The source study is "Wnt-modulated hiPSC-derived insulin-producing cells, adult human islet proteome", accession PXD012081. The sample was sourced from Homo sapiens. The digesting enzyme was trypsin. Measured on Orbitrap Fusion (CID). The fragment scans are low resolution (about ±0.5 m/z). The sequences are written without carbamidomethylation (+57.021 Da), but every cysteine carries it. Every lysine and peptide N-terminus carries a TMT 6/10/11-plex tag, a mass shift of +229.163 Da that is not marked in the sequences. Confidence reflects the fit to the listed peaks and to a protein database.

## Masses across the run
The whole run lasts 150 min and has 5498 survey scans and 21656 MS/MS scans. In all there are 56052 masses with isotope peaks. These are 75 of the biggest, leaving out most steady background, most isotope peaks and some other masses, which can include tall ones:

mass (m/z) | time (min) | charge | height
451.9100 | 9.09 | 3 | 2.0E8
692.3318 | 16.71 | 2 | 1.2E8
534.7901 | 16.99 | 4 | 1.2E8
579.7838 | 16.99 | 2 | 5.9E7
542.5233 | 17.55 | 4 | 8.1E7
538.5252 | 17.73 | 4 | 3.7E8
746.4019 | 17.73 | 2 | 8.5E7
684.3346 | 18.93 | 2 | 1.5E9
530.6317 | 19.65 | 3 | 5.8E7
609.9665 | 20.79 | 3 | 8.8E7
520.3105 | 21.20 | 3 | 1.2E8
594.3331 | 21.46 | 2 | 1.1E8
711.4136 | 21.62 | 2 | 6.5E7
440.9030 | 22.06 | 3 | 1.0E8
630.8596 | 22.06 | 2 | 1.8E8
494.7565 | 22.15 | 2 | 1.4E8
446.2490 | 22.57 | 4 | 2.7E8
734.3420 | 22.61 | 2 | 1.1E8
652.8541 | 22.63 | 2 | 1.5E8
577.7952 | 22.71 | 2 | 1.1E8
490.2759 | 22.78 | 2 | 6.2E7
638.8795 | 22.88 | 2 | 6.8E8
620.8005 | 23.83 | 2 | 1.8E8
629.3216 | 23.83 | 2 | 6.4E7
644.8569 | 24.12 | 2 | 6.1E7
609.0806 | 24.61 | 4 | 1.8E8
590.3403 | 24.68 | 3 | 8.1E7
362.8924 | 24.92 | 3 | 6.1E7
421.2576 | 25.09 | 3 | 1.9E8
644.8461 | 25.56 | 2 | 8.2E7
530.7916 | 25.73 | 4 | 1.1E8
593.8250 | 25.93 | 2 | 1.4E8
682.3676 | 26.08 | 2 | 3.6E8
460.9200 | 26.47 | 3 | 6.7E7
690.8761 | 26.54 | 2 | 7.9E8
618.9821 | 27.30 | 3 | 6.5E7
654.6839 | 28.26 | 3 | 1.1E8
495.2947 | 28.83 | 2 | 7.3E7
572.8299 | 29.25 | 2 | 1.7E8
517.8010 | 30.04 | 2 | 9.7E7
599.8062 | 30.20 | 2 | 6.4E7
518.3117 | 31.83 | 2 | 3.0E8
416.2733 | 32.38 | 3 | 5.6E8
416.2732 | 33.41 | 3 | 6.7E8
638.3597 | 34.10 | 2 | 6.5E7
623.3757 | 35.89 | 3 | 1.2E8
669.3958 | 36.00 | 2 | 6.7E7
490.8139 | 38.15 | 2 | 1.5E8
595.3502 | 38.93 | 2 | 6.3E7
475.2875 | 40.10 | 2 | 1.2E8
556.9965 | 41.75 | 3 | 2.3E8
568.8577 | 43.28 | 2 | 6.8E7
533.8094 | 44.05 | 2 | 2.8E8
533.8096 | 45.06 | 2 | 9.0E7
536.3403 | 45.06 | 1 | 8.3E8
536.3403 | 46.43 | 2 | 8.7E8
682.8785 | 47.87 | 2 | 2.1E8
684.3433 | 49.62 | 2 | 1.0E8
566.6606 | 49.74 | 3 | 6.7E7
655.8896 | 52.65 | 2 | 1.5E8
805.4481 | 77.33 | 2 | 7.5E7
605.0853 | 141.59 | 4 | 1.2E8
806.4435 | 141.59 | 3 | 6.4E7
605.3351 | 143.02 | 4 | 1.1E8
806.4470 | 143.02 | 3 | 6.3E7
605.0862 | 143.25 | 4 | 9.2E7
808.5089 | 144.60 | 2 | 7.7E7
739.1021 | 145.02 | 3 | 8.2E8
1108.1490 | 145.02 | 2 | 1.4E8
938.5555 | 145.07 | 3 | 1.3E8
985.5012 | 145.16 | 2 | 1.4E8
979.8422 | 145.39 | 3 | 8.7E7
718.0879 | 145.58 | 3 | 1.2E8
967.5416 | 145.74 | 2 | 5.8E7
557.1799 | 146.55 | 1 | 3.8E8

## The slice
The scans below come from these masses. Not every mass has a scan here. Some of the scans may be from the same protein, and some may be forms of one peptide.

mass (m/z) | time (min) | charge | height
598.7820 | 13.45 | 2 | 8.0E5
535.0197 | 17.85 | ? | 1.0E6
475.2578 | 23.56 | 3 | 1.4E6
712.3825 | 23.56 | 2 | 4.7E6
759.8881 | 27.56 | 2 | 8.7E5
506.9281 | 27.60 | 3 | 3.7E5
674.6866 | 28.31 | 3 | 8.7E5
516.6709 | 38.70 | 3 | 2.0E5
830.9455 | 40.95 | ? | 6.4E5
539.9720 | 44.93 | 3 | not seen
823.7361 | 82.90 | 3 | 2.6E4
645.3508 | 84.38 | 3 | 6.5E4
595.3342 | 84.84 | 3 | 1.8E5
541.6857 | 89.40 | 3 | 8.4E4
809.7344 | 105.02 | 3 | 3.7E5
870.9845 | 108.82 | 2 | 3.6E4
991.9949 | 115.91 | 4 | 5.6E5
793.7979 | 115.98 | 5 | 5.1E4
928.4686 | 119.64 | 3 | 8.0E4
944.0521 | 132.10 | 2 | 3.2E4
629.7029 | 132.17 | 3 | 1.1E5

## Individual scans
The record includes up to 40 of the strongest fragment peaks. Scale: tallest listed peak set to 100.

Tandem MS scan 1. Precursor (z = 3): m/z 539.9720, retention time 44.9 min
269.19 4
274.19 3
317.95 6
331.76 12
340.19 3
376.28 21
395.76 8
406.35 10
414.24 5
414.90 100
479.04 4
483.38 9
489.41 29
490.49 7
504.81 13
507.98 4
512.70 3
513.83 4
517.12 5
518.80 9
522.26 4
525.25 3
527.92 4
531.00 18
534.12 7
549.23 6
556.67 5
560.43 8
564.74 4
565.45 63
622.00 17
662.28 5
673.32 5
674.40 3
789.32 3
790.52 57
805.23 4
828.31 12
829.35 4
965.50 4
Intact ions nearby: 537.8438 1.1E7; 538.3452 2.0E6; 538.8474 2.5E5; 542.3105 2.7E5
Matches: {"GM[+15.9949]DLQPGNALK": 0.99}
From: Leucine-rich repeat-containing protein 47 (LRRC47, Q8N1G4)
What each peak is:
269.19 4 n/a
274.19 3 n/a
317.95 6 n/a
331.76 12 b4++
340.19 3 n/a
376.28 21 y1
395.76 8 b5++
406.35 10 n/a
414.24 5 n/a
414.90 100 y6++
479.04 4 y7++
483.38 9 n/a
489.41 29 y2
490.49 7 y2 M+1
504.81 13 n/a
507.98 4 n/a
512.70 3 n/a
513.83 4 n/a
517.12 5 n/a
518.80 9 n/a
522.26 4 n/a
525.25 3 n/a
527.92 4 n/a
531.00 18 n/a
534.12 7 n/a
549.23 6 b3
556.67 5 n/a
560.43 8 y3
564.74 4 n/a
565.45 63 b9++
622.00 17 b10++
662.28 5 b4
673.32 5 n/a
674.40 3 n/a
789.32 3 n/a
790.52 57 b5
805.23 4 n/a
828.31 12 n/a
829.35 4 n/a
965.50 4 n/a

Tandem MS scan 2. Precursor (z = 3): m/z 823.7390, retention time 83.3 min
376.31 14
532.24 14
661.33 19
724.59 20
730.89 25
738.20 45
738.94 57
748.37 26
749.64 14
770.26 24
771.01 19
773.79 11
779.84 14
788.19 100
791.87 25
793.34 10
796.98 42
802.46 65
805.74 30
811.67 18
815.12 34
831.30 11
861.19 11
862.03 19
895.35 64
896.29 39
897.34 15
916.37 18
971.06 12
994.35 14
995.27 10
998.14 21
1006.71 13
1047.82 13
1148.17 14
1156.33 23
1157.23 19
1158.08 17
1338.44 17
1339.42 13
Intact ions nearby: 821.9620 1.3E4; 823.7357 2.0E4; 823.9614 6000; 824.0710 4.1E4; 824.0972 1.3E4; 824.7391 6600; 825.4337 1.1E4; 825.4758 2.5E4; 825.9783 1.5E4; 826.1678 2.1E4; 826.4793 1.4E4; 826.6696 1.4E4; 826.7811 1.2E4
Matches: {"GNEEGDSSGFEHVFSGEVK": 0.90}
From: Uridylate-specific endoribonuclease (ENDOU, P21128)
What each peak is:
376.31 14 y1
532.24 14 n/a
661.33 19 y4
724.59 20 n/a
730.89 25 n/a
738.20 45 b12++
738.94 57 n/a
748.37 26 y5
749.64 14 n/a
770.26 24 n/a
771.01 19 n/a
773.79 11 n/a
779.84 14 n/a
788.19 100 b13++
791.87 25 n/a
793.34 10 n/a
796.98 42 n/a
802.46 65 n/a
805.74 30 n/a
811.67 18 n/a
815.12 34 n/a
831.30 11 b6
861.19 11 b14++
862.03 19 n/a
895.35 64 y6
896.29 39 y6 M+1
897.34 15 n/a
916.37 18 n/a
971.06 12 n/a
994.35 14 y7
995.27 10 y7 M+1
998.14 21 b17++
1006.71 13 n/a
1047.82 13 b18++
1148.17 14 n/a
1156.33 23 n/a
1157.23 19 n/a
1158.08 17 n/a
1338.44 17 b11
1339.42 13 b11 M+1

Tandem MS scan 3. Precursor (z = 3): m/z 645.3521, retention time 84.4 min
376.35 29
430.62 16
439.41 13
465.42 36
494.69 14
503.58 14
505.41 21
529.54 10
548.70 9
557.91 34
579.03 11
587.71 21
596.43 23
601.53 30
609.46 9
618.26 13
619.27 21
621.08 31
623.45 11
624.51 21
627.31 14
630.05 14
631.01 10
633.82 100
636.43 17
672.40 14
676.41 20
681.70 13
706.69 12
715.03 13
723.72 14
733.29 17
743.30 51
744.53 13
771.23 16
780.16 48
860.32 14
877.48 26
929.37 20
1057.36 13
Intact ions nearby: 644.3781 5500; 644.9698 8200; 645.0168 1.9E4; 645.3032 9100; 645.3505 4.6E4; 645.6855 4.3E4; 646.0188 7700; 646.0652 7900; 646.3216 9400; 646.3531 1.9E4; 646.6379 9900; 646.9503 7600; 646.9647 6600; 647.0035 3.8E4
Matches: {"LSEIAWQGSGGNEK": 0.99}
From: Intraflagellar transport protein 172 homolog (IFT172, Q9UG01)
What each peak is:
376.35 29 y1
430.62 16 n/a
439.41 13 y7++
465.42 36 b6++
494.69 14 n/a
503.58 14 y8++
505.41 21 y2
529.54 10 b7++
548.70 9 n/a
557.91 34 b8++
579.03 11 n/a
587.71 21 n/a
596.43 23 y9++
601.53 30 b9++
609.46 9 n/a
618.26 13 n/a
619.27 21 y3
621.08 31 b10-H2O++
623.45 11 n/a
624.51 21 n/a
627.31 14 n/a
630.05 14 b10++
631.01 10 n/a
633.82 100 n/a
636.43 17 n/a
672.40 14 b4
676.41 20 y4
681.70 13 n/a
706.69 12 n/a
715.03 13 n/a
723.72 14 n/a
733.29 17 y5
743.30 51 b5
744.53 13 n/a
771.23 16 n/a
780.16 48 b13++
860.32 14 n/a
877.48 26 y7
929.37 20 b6
1057.36 13 n/a

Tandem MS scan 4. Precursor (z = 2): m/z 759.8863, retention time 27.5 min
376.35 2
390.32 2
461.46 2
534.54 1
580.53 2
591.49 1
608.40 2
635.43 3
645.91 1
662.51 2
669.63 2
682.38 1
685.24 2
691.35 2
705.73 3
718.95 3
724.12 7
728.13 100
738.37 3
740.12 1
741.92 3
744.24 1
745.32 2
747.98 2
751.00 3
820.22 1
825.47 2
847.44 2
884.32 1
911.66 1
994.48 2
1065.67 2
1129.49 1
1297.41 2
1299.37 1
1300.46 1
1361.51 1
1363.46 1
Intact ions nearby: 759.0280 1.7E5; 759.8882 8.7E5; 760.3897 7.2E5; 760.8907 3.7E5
Matches: {"CAFM[+15.9949]ETSAK": 0.90}
From: GTP-binding protein Di-Ras1 (DIRAS1, O95057) (or a close relative)
What each peak is:
376.35 2 y1
390.32 2 n/a
461.46 2 n/a
534.54 1 n/a
580.53 2 a3
591.49 1 n/a
608.40 2 n/a
635.43 3 y4
645.91 1 n/a
662.51 2 n/a
669.63 2 n/a
682.38 1 n/a
685.24 2 n/a
691.35 2 n/a
705.73 3 n/a
718.95 3 n/a
724.12 7 n/a
728.13 100 n/a
738.37 3 b4-NH3
740.12 1 n/a
741.92 3 n/a
744.24 1 n/a
745.32 2 n/a
747.98 2 n/a
751.00 3 p-H2O++
820.22 1 n/a
825.47 2 n/a
847.44 2 n/a
884.32 1 n/a
911.66 1 n/a
994.48 2 n/a
1065.67 2 n/a
1129.49 1 n/a
1297.41 2 n/a
1299.37 1 n/a
1300.46 1 n/a
1361.51 1 n/a
1363.46 1 n/a

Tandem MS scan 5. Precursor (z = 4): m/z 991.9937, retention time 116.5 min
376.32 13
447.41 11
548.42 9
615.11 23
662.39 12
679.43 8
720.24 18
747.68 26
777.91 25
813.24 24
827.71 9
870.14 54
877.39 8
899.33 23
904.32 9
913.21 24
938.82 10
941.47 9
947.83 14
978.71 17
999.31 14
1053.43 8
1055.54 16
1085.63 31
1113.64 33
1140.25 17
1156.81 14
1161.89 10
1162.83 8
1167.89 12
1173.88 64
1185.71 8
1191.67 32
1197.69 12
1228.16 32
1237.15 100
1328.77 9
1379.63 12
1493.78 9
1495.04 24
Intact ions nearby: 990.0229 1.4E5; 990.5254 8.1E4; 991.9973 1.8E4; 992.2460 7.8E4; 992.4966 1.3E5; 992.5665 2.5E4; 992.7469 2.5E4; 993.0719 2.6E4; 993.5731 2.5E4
Matches: {"KPADDQDPIDALSGDLDSCPSTTETSQNTAK": 0.99}
From: Calpastatin (CAST, P20810)
What each peak is:
376.32 13 y1
447.41 11 y2
548.42 9 y3
615.11 23 b7++
662.39 12 y4
679.43 8 n/a
720.24 18 b9++
747.68 26 y12++
777.91 25 b10++
813.24 24 b11++
827.71 9 y13++
870.14 54 n/a
877.39 8 y6
899.33 23 n/a
904.32 9 n/a
913.21 24 b13++
938.82 10 n/a
941.47 9 b14++
947.83 14 n/a
978.71 17 y7
999.31 14 b15++
1053.43 8 n/a
1055.54 16 b16++
1085.63 31 a6
1113.64 33 b6
1140.25 17 n/a
1156.81 14 b18++
1161.89 10 n/a
1162.83 8 n/a
1167.89 12 n/a
1173.88 64 n/a
1185.71 8 n/a
1191.67 32 y9-NH3
1197.69 12 y21-H2O++
1228.16 32 n/a
1237.15 100 n/a
1328.77 9 b21++
1379.63 12 y11-NH3 or b22++
1493.78 9 y12
1495.04 24 n/a

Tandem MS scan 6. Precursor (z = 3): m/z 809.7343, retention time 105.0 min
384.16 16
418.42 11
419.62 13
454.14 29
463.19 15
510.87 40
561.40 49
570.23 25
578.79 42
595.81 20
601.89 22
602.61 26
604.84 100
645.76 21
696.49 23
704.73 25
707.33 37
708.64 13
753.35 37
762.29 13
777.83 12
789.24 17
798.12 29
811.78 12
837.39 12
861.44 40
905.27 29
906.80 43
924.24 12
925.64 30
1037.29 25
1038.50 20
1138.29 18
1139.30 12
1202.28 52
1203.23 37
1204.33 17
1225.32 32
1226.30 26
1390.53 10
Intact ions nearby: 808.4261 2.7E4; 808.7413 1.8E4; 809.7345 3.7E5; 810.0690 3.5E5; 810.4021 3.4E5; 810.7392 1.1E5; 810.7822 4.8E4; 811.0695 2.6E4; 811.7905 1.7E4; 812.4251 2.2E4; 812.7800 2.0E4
Matches: {"NFQM[+15.9949]ASITSPSLVVECGGER": 0.90}
From: Myoferlin (MYOF, Q9NZM1)
What each peak is:
384.16 16 n/a
418.42 11 n/a
419.62 13 n/a
454.14 29 n/a
463.19 15 n/a
510.87 40 n/a
561.40 49 n/a
570.23 25 n/a
578.79 42 n/a
595.81 20 n/a
601.89 22 y11++
602.61 26 n/a
604.84 100 n/a
645.76 21 y12++
696.49 23 n/a
704.73 25 n/a
707.33 37 y6
708.64 13 n/a
753.35 37 n/a
762.29 13 b12++
777.83 12 n/a
789.24 17 y7-NH3
798.12 29 n/a
811.78 12 b13++
837.39 12 b5
861.44 40 b14++
905.27 29 y8
906.80 43 n/a
924.24 12 b6
925.64 30 b15++
1037.29 25 b7
1038.50 20 n/a
1138.29 18 b8
1139.30 12 b8 M+1
1202.28 52 y11
1203.23 37 y11 M+1
1204.33 17 n/a
1225.32 32 b9
1226.30 26 b9 M+1
1390.53 10 y13

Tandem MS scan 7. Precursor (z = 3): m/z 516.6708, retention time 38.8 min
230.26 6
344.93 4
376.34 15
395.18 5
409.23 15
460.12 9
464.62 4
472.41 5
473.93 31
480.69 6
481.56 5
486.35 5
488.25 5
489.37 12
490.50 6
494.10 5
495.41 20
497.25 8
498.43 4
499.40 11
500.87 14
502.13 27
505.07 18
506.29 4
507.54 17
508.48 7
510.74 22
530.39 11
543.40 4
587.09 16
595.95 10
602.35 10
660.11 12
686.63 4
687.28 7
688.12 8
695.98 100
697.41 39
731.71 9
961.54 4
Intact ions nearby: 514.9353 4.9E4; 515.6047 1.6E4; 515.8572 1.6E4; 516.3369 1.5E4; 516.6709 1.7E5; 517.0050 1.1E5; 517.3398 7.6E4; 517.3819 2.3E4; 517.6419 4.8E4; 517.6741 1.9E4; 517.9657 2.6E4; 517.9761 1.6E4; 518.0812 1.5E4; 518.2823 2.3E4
Matches: {"KTEELLK": 0.50, "KTEEIIK": 0.50}
Mass alone cannot separate the I and L versions.
From: Xin actin-binding repeat-containing protein 2 (XIRP2, A4UGR9) (or a close relative)
What each peak is, assuming the first:
230.26 6 n/a
344.93 4 b2++
376.34 15 y1
395.18 5 n/a
409.23 15 b3++
460.12 9 n/a
464.62 4 n/a
472.41 5 n/a
473.93 31 b4++
480.69 6 n/a
481.56 5 n/a
486.35 5 n/a
488.25 5 n/a
489.37 12 y2
490.50 6 n/a
494.10 5 n/a
495.41 20 n/a
497.25 8 n/a
498.43 4 n/a
499.40 11 n/a
500.87 14 n/a
502.13 27 n/a
505.07 18 n/a
506.29 4 n/a
507.54 17 n/a
508.48 7 n/a
510.74 22 p-H2O+++
530.39 11 b5++
543.40 4 n/a
587.09 16 b6++
595.95 10 n/a
602.35 10 y3
660.11 12 n/a
686.63 4 n/a
687.28 7 n/a
688.12 8 n/a
695.98 100 n/a
697.41 39 n/a
731.71 9 n/a
961.54 4 y6

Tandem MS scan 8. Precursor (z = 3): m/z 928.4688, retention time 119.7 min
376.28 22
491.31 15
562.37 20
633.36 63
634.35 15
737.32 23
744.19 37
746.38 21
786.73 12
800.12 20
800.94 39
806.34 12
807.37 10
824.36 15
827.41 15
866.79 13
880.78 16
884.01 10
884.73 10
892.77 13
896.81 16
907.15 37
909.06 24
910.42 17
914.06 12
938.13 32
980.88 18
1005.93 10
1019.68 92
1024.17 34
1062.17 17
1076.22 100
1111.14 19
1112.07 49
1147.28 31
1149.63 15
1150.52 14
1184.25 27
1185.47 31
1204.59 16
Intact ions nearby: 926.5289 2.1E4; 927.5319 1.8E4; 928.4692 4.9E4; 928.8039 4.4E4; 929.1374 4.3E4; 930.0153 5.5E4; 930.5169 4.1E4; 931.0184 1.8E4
Matches: {"SHLGISPYQCNICDYIAADK": 0.99}
From: Ras-responsive element-binding protein 1 (RREB1, Q92766)
What each peak is:
376.28 22 y1
491.31 15 y2
562.37 20 y3
633.36 63 y4
634.35 15 y4 M+1
737.32 23 b5
744.19 37 b11++
746.38 21 y5
786.73 12 y11++
800.12 20 b12++
800.94 39 n/a
806.34 12 b6-H2O
807.37 10 n/a
824.36 15 b6
827.41 15 n/a
866.79 13 n/a
880.78 16 b13++
884.01 10 n/a
884.73 10 n/a
892.77 13 n/a
896.81 16 n/a
907.15 37 n/a
909.06 24 n/a
910.42 17 n/a
914.06 12 n/a
938.13 32 b14++
980.88 18 y14++
1005.93 10 n/a
1019.68 92 b15++
1024.17 34 y15++
1062.17 17 n/a
1076.22 100 b16++
1111.14 19 n/a
1112.07 49 n/a
1147.28 31 b18++
1149.63 15 n/a
1150.52 14 n/a
1184.25 27 y8
1185.47 31 n/a
1204.59 16 b19++

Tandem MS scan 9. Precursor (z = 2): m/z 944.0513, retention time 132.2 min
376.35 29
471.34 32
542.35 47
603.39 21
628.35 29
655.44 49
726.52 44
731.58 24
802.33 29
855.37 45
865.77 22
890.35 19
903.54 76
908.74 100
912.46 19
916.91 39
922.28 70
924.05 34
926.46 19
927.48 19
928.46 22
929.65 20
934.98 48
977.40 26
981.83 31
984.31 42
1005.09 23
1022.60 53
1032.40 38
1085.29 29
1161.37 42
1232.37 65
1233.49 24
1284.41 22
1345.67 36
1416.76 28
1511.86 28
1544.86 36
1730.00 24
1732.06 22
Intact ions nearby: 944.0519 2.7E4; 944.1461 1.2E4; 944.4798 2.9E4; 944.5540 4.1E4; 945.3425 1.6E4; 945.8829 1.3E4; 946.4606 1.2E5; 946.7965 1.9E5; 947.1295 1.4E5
Matches: {"IQALAEETAQNLK": 0.99}
From: Exocyst complex component 8 (EXOC8, Q8IYI6)
What each peak is:
376.35 29 y1
471.34 32 b2
542.35 47 b3
603.39 21 y3
628.35 29 n/a
655.44 49 b4
726.52 44 b5
731.58 24 y4
802.33 29 y5
855.37 45 b6
865.77 22 n/a
890.35 19 n/a
903.54 76 y6
908.74 100 n/a
912.46 19 n/a
916.91 39 n/a
922.28 70 n/a
924.05 34 n/a
926.46 19 n/a
927.48 19 n/a
928.46 22 n/a
929.65 20 n/a
934.98 48 p-H2O++
977.40 26 n/a
981.83 31 n/a
984.31 42 b7
1005.09 23 n/a
1022.60 53 n/a
1032.40 38 y7
1085.29 29 n/a
1161.37 42 y8
1232.37 65 y9
1233.49 24 y9 M+1
1284.41 22 n/a
1345.67 36 y10
1416.76 28 y11
1511.86 28 b12
1544.86 36 y12
1730.00 24 n/a
1732.06 22 n/a

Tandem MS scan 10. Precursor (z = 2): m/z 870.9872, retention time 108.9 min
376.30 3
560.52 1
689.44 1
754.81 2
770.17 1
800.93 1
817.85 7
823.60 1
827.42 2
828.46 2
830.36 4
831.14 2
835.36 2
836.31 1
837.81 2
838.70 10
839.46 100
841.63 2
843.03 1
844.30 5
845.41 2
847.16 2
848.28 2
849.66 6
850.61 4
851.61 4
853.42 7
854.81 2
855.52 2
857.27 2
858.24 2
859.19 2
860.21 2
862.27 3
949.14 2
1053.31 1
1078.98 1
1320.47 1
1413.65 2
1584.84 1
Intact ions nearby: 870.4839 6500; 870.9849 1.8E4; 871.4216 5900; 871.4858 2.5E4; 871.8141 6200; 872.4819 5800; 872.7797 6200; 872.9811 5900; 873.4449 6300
Matches: {"QTM[+15.9949]GFLEEALK": 0.90}
From: Exocyst complex component 8 (EXOC8, Q8IYI6)
What each peak is:
376.30 3 y1
560.52 1 n/a
689.44 1 n/a
754.81 2 n/a
770.17 1 n/a
800.93 1 n/a
817.85 7 n/a
823.60 1 n/a
827.42 2 n/a
828.46 2 n/a
830.36 4 n/a
831.14 2 n/a
835.36 2 n/a
836.31 1 n/a
837.81 2 n/a
838.70 10 n/a
839.46 100 n/a
841.63 2 n/a
843.03 1 n/a
844.30 5 n/a
845.41 2 n/a
847.16 2 n/a
848.28 2 n/a
849.66 6 n/a
850.61 4 n/a
851.61 4 n/a
853.42 7 n/a
854.81 2 n/a
855.52 2 n/a
857.27 2 n/a
858.24 2 n/a
859.19 2 n/a
860.21 2 n/a
862.27 3 p-H2O++
949.14 2 n/a
1053.31 1 n/a
1078.98 1 n/a
1320.47 1 n/a
1413.65 2 n/a
1584.84 1 n/a

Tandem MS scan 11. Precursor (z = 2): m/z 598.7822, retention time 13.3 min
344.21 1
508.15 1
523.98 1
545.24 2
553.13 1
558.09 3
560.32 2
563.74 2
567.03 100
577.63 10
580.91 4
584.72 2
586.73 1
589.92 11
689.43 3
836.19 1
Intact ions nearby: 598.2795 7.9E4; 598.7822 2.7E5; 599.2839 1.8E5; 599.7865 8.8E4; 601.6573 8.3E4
Matches: {"NSEEM[+15.9949]WR": 0.90}
From: Exocyst complex component 8 (EXOC8, Q8IYI6)
What each peak is:
344.21 1 n/a
508.15 1 n/a
523.98 1 n/a
545.24 2 n/a
553.13 1 n/a
558.09 3 n/a
560.32 2 n/a
563.74 2 n/a
567.03 100 n/a
577.63 10 n/a
580.91 4 n/a
584.72 2 n/a
586.73 1 n/a
589.92 11 p-H2O++
689.43 3 b4
836.19 1 n/a

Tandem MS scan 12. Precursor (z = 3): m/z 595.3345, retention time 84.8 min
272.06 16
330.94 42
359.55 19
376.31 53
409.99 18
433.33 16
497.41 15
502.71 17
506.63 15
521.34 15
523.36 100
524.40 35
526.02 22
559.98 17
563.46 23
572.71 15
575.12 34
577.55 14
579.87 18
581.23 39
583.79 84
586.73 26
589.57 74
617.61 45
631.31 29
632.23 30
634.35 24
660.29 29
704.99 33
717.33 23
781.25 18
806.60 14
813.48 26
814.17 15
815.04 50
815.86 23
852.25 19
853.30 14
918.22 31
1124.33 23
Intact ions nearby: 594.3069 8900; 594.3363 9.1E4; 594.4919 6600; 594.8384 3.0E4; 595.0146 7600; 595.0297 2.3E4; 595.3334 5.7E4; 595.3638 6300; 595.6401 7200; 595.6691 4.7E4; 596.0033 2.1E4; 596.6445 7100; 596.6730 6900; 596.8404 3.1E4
Matches: {"YQIFANTGHFK": 0.99}
From: Atrial natriuretic peptide receptor 2 (NPR2, P20594)
What each peak is:
272.06 16 n/a
330.94 42 y3++
359.55 19 n/a
376.31 53 y1
409.99 18 y5++
433.33 16 n/a
497.41 15 n/a
502.71 17 y7++
506.63 15 n/a
521.34 15 b2
523.36 100 y2
524.40 35 y2 M+1
526.02 22 n/a
559.98 17 n/a
563.46 23 n/a
572.71 15 n/a
575.12 34 n/a
577.55 14 n/a
579.87 18 n/a
581.23 39 n/a
583.79 84 n/a
586.73 26 n/a
589.57 74 p-H2O+++
617.61 45 n/a
631.31 29 b9++
632.23 30 y9++
634.35 24 b3
660.29 29 y3
704.99 33 b10++
717.33 23 y4
781.25 18 b4
806.60 14 n/a
813.48 26 n/a
814.17 15 n/a
815.04 50 n/a
815.86 23 n/a
852.25 19 b5
853.30 14 n/a
918.22 31 n/a
1124.33 23 b8

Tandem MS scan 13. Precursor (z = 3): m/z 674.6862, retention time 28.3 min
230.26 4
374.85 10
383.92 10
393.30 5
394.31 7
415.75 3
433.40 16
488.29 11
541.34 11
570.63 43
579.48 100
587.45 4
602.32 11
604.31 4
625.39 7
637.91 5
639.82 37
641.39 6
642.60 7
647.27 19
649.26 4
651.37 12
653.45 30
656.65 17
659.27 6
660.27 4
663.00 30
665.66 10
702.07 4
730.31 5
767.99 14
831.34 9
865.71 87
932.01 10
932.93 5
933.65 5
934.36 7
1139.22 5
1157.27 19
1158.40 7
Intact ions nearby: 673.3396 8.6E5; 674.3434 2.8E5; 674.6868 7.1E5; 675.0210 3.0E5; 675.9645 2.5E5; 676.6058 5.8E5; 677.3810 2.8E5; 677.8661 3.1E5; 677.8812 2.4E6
Matches: {"GPPSTPVPTQTQNPESR": 0.90}
From: Protein cordon-bleu (COBL, O75128)
What each peak is:
230.26 4 n/a
374.85 10 n/a
383.92 10 n/a
393.30 5 n/a
394.31 7 n/a
415.75 3 n/a
433.40 16 b7++
488.29 11 y4
541.34 11 n/a
570.63 43 n/a
579.48 100 y10++
587.45 4 b10-H2O++
602.32 11 y5
604.31 4 n/a
625.39 7 n/a
637.91 5 b11-H2O++
639.82 37 n/a
641.39 6 a5
642.60 7 n/a
647.27 19 b11++
649.26 4 n/a
651.37 12 b5-H2O
653.45 30 n/a
656.65 17 n/a
659.27 6 n/a
660.27 4 n/a
663.00 30 n/a
665.66 10 n/a
702.07 4 b12-H2O++
730.31 5 y6
767.99 14 b13++
831.34 9 y7
865.71 87 b7
932.01 10 n/a
932.93 5 n/a
933.65 5 n/a
934.36 7 n/a
1139.22 5 n/a
1157.27 19 n/a
1158.40 7 n/a

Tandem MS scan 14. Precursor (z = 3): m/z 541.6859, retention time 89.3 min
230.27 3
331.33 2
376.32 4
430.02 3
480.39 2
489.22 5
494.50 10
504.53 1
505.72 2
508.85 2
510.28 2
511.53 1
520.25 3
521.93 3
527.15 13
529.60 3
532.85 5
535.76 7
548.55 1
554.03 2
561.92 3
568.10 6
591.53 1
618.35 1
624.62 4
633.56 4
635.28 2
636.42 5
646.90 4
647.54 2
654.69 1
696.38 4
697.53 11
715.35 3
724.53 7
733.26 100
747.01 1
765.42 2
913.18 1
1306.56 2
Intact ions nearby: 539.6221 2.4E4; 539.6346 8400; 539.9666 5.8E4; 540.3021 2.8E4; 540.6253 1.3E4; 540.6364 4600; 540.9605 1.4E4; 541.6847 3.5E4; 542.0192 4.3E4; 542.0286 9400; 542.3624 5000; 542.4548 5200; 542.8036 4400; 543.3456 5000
Matches: {"TGLKEFLK": 0.99}
From: Apolipoprotein B-100 (APOB, P04114)
What each peak is:
230.27 3 n/a
331.33 2 n/a
376.32 4 y1
430.02 3 b4++
480.39 2 n/a
489.22 5 y2
494.50 10 b5++
504.53 1 n/a
505.72 2 n/a
508.85 2 n/a
510.28 2 n/a
511.53 1 n/a
520.25 3 n/a
521.93 3 n/a
527.15 13 n/a
529.60 3 n/a
532.85 5 n/a
535.76 7 p-H2O+++
548.55 1 n/a
554.03 2 n/a
561.92 3 y5++
568.10 6 b6++
591.53 1 n/a
618.35 1 n/a
624.62 4 b7++
633.56 4 n/a
635.28 2 n/a
636.42 5 y3
646.90 4 y7++
647.54 2 n/a
654.69 1 n/a
696.38 4 n/a
697.53 11 n/a
715.35 3 n/a
724.53 7 n/a
733.26 100 n/a
747.01 1 n/a
765.42 2 y4
913.18 1 n/a
1306.56 2 n/a

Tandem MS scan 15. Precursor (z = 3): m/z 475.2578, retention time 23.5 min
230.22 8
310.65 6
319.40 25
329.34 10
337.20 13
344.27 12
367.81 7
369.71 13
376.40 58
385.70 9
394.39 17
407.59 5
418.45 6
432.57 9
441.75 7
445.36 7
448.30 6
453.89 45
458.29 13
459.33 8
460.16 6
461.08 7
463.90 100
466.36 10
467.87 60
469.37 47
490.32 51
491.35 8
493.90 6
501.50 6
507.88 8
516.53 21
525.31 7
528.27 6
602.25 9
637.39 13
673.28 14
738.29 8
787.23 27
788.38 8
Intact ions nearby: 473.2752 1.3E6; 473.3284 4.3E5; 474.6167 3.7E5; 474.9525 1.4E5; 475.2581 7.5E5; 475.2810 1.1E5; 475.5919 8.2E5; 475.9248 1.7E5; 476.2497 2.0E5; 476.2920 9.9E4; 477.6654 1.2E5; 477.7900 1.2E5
Matches: {"EENANFNK": 0.99}
From: C-X-C chemokine receptor type 4 (CXCR4, P61073)
What each peak is:
230.22 8 n/a
310.65 6 n/a
319.40 25 y3++
329.34 10 n/a
337.20 13 b4++
344.27 12 n/a
367.81 7 n/a
369.71 13 n/a
376.40 58 y4++ or y1
385.70 9 n/a
394.39 17 b5++
407.59 5 n/a
418.45 6 n/a
432.57 9 n/a
441.75 7 n/a
445.36 7 n/a
448.30 6 n/a
453.89 45 n/a
458.29 13 n/a
459.33 8 n/a
460.16 6 n/a
461.08 7 n/a
463.90 100 n/a
466.36 10 n/a
467.87 60 b6++
469.37 47 n/a
490.32 51 y2
491.35 8 y2 M+1
493.90 6 n/a
501.50 6 n/a
507.88 8 n/a
516.53 21 n/a
525.31 7 n/a
528.27 6 n/a
602.25 9 b3
637.39 13 y3
673.28 14 b4
738.29 8 n/a
787.23 27 b5
788.38 8 b5 M+1

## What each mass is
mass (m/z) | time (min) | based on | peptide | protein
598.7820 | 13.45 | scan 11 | NSEEM[+15.9949]WR | EXOC8
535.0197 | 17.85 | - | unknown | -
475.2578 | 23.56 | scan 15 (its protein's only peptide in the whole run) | EENANFNK | CXCR4 (rests on one peptide)
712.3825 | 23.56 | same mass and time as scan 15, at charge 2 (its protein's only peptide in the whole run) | EENANFNK | CXCR4 (rests on one peptide)
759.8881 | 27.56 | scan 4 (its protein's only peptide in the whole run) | CAFM[+15.9949]ETSAK | DIRAS1 (or a close relative) (rests on one peptide)
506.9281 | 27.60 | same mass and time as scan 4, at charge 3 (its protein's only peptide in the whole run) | CAFM[+15.9949]ETSAK | DIRAS1 (or a close relative) (rests on one peptide)
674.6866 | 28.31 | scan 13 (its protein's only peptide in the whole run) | GPPSTPVPTQTQNPESR | COBL (rests on one peptide)
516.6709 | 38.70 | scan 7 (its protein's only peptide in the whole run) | KTEELLK (I or L uncertain) | XIRP2 (or a close relative) (rests on one peptide)
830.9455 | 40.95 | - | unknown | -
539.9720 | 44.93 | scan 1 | GM[+15.9949]DLQPGNALK | LRRC47
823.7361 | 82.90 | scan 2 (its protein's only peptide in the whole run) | GNEEGDSSGFEHVFSGEVK | ENDOU (rests on one peptide)
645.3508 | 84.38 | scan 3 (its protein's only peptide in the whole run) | LSEIAWQGSGGNEK | IFT172 (rests on one peptide)
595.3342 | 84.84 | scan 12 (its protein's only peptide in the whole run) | YQIFANTGHFK | NPR2 (rests on one peptide)
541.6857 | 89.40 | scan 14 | TGLKEFLK | APOB
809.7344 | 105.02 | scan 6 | NFQM[+15.9949]ASITSPSLVVECGGER | MYOF
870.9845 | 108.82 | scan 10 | QTM[+15.9949]GFLEEALK | EXOC8
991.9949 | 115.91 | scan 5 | KPADDQDPIDALSGDLDSCPSTTETSQNTAK | CAST
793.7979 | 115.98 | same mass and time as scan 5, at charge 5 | KPADDQDPIDALSGDLDSCPSTTETSQNTAK | CAST
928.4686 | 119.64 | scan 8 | SHLGISPYQCNICDYIAADK | RREB1
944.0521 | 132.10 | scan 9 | IQALAEETAQNLK | EXOC8
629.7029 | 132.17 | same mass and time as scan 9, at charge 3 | IQALAEETAQNLK | EXOC8

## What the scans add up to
- Scans 9, 10 and 11: 3 peptides of Exocyst complex component 8 (EXOC8, Q8IYI6). These scans cover residues 48-60, 570-576 and 623-633 of its 725 residues.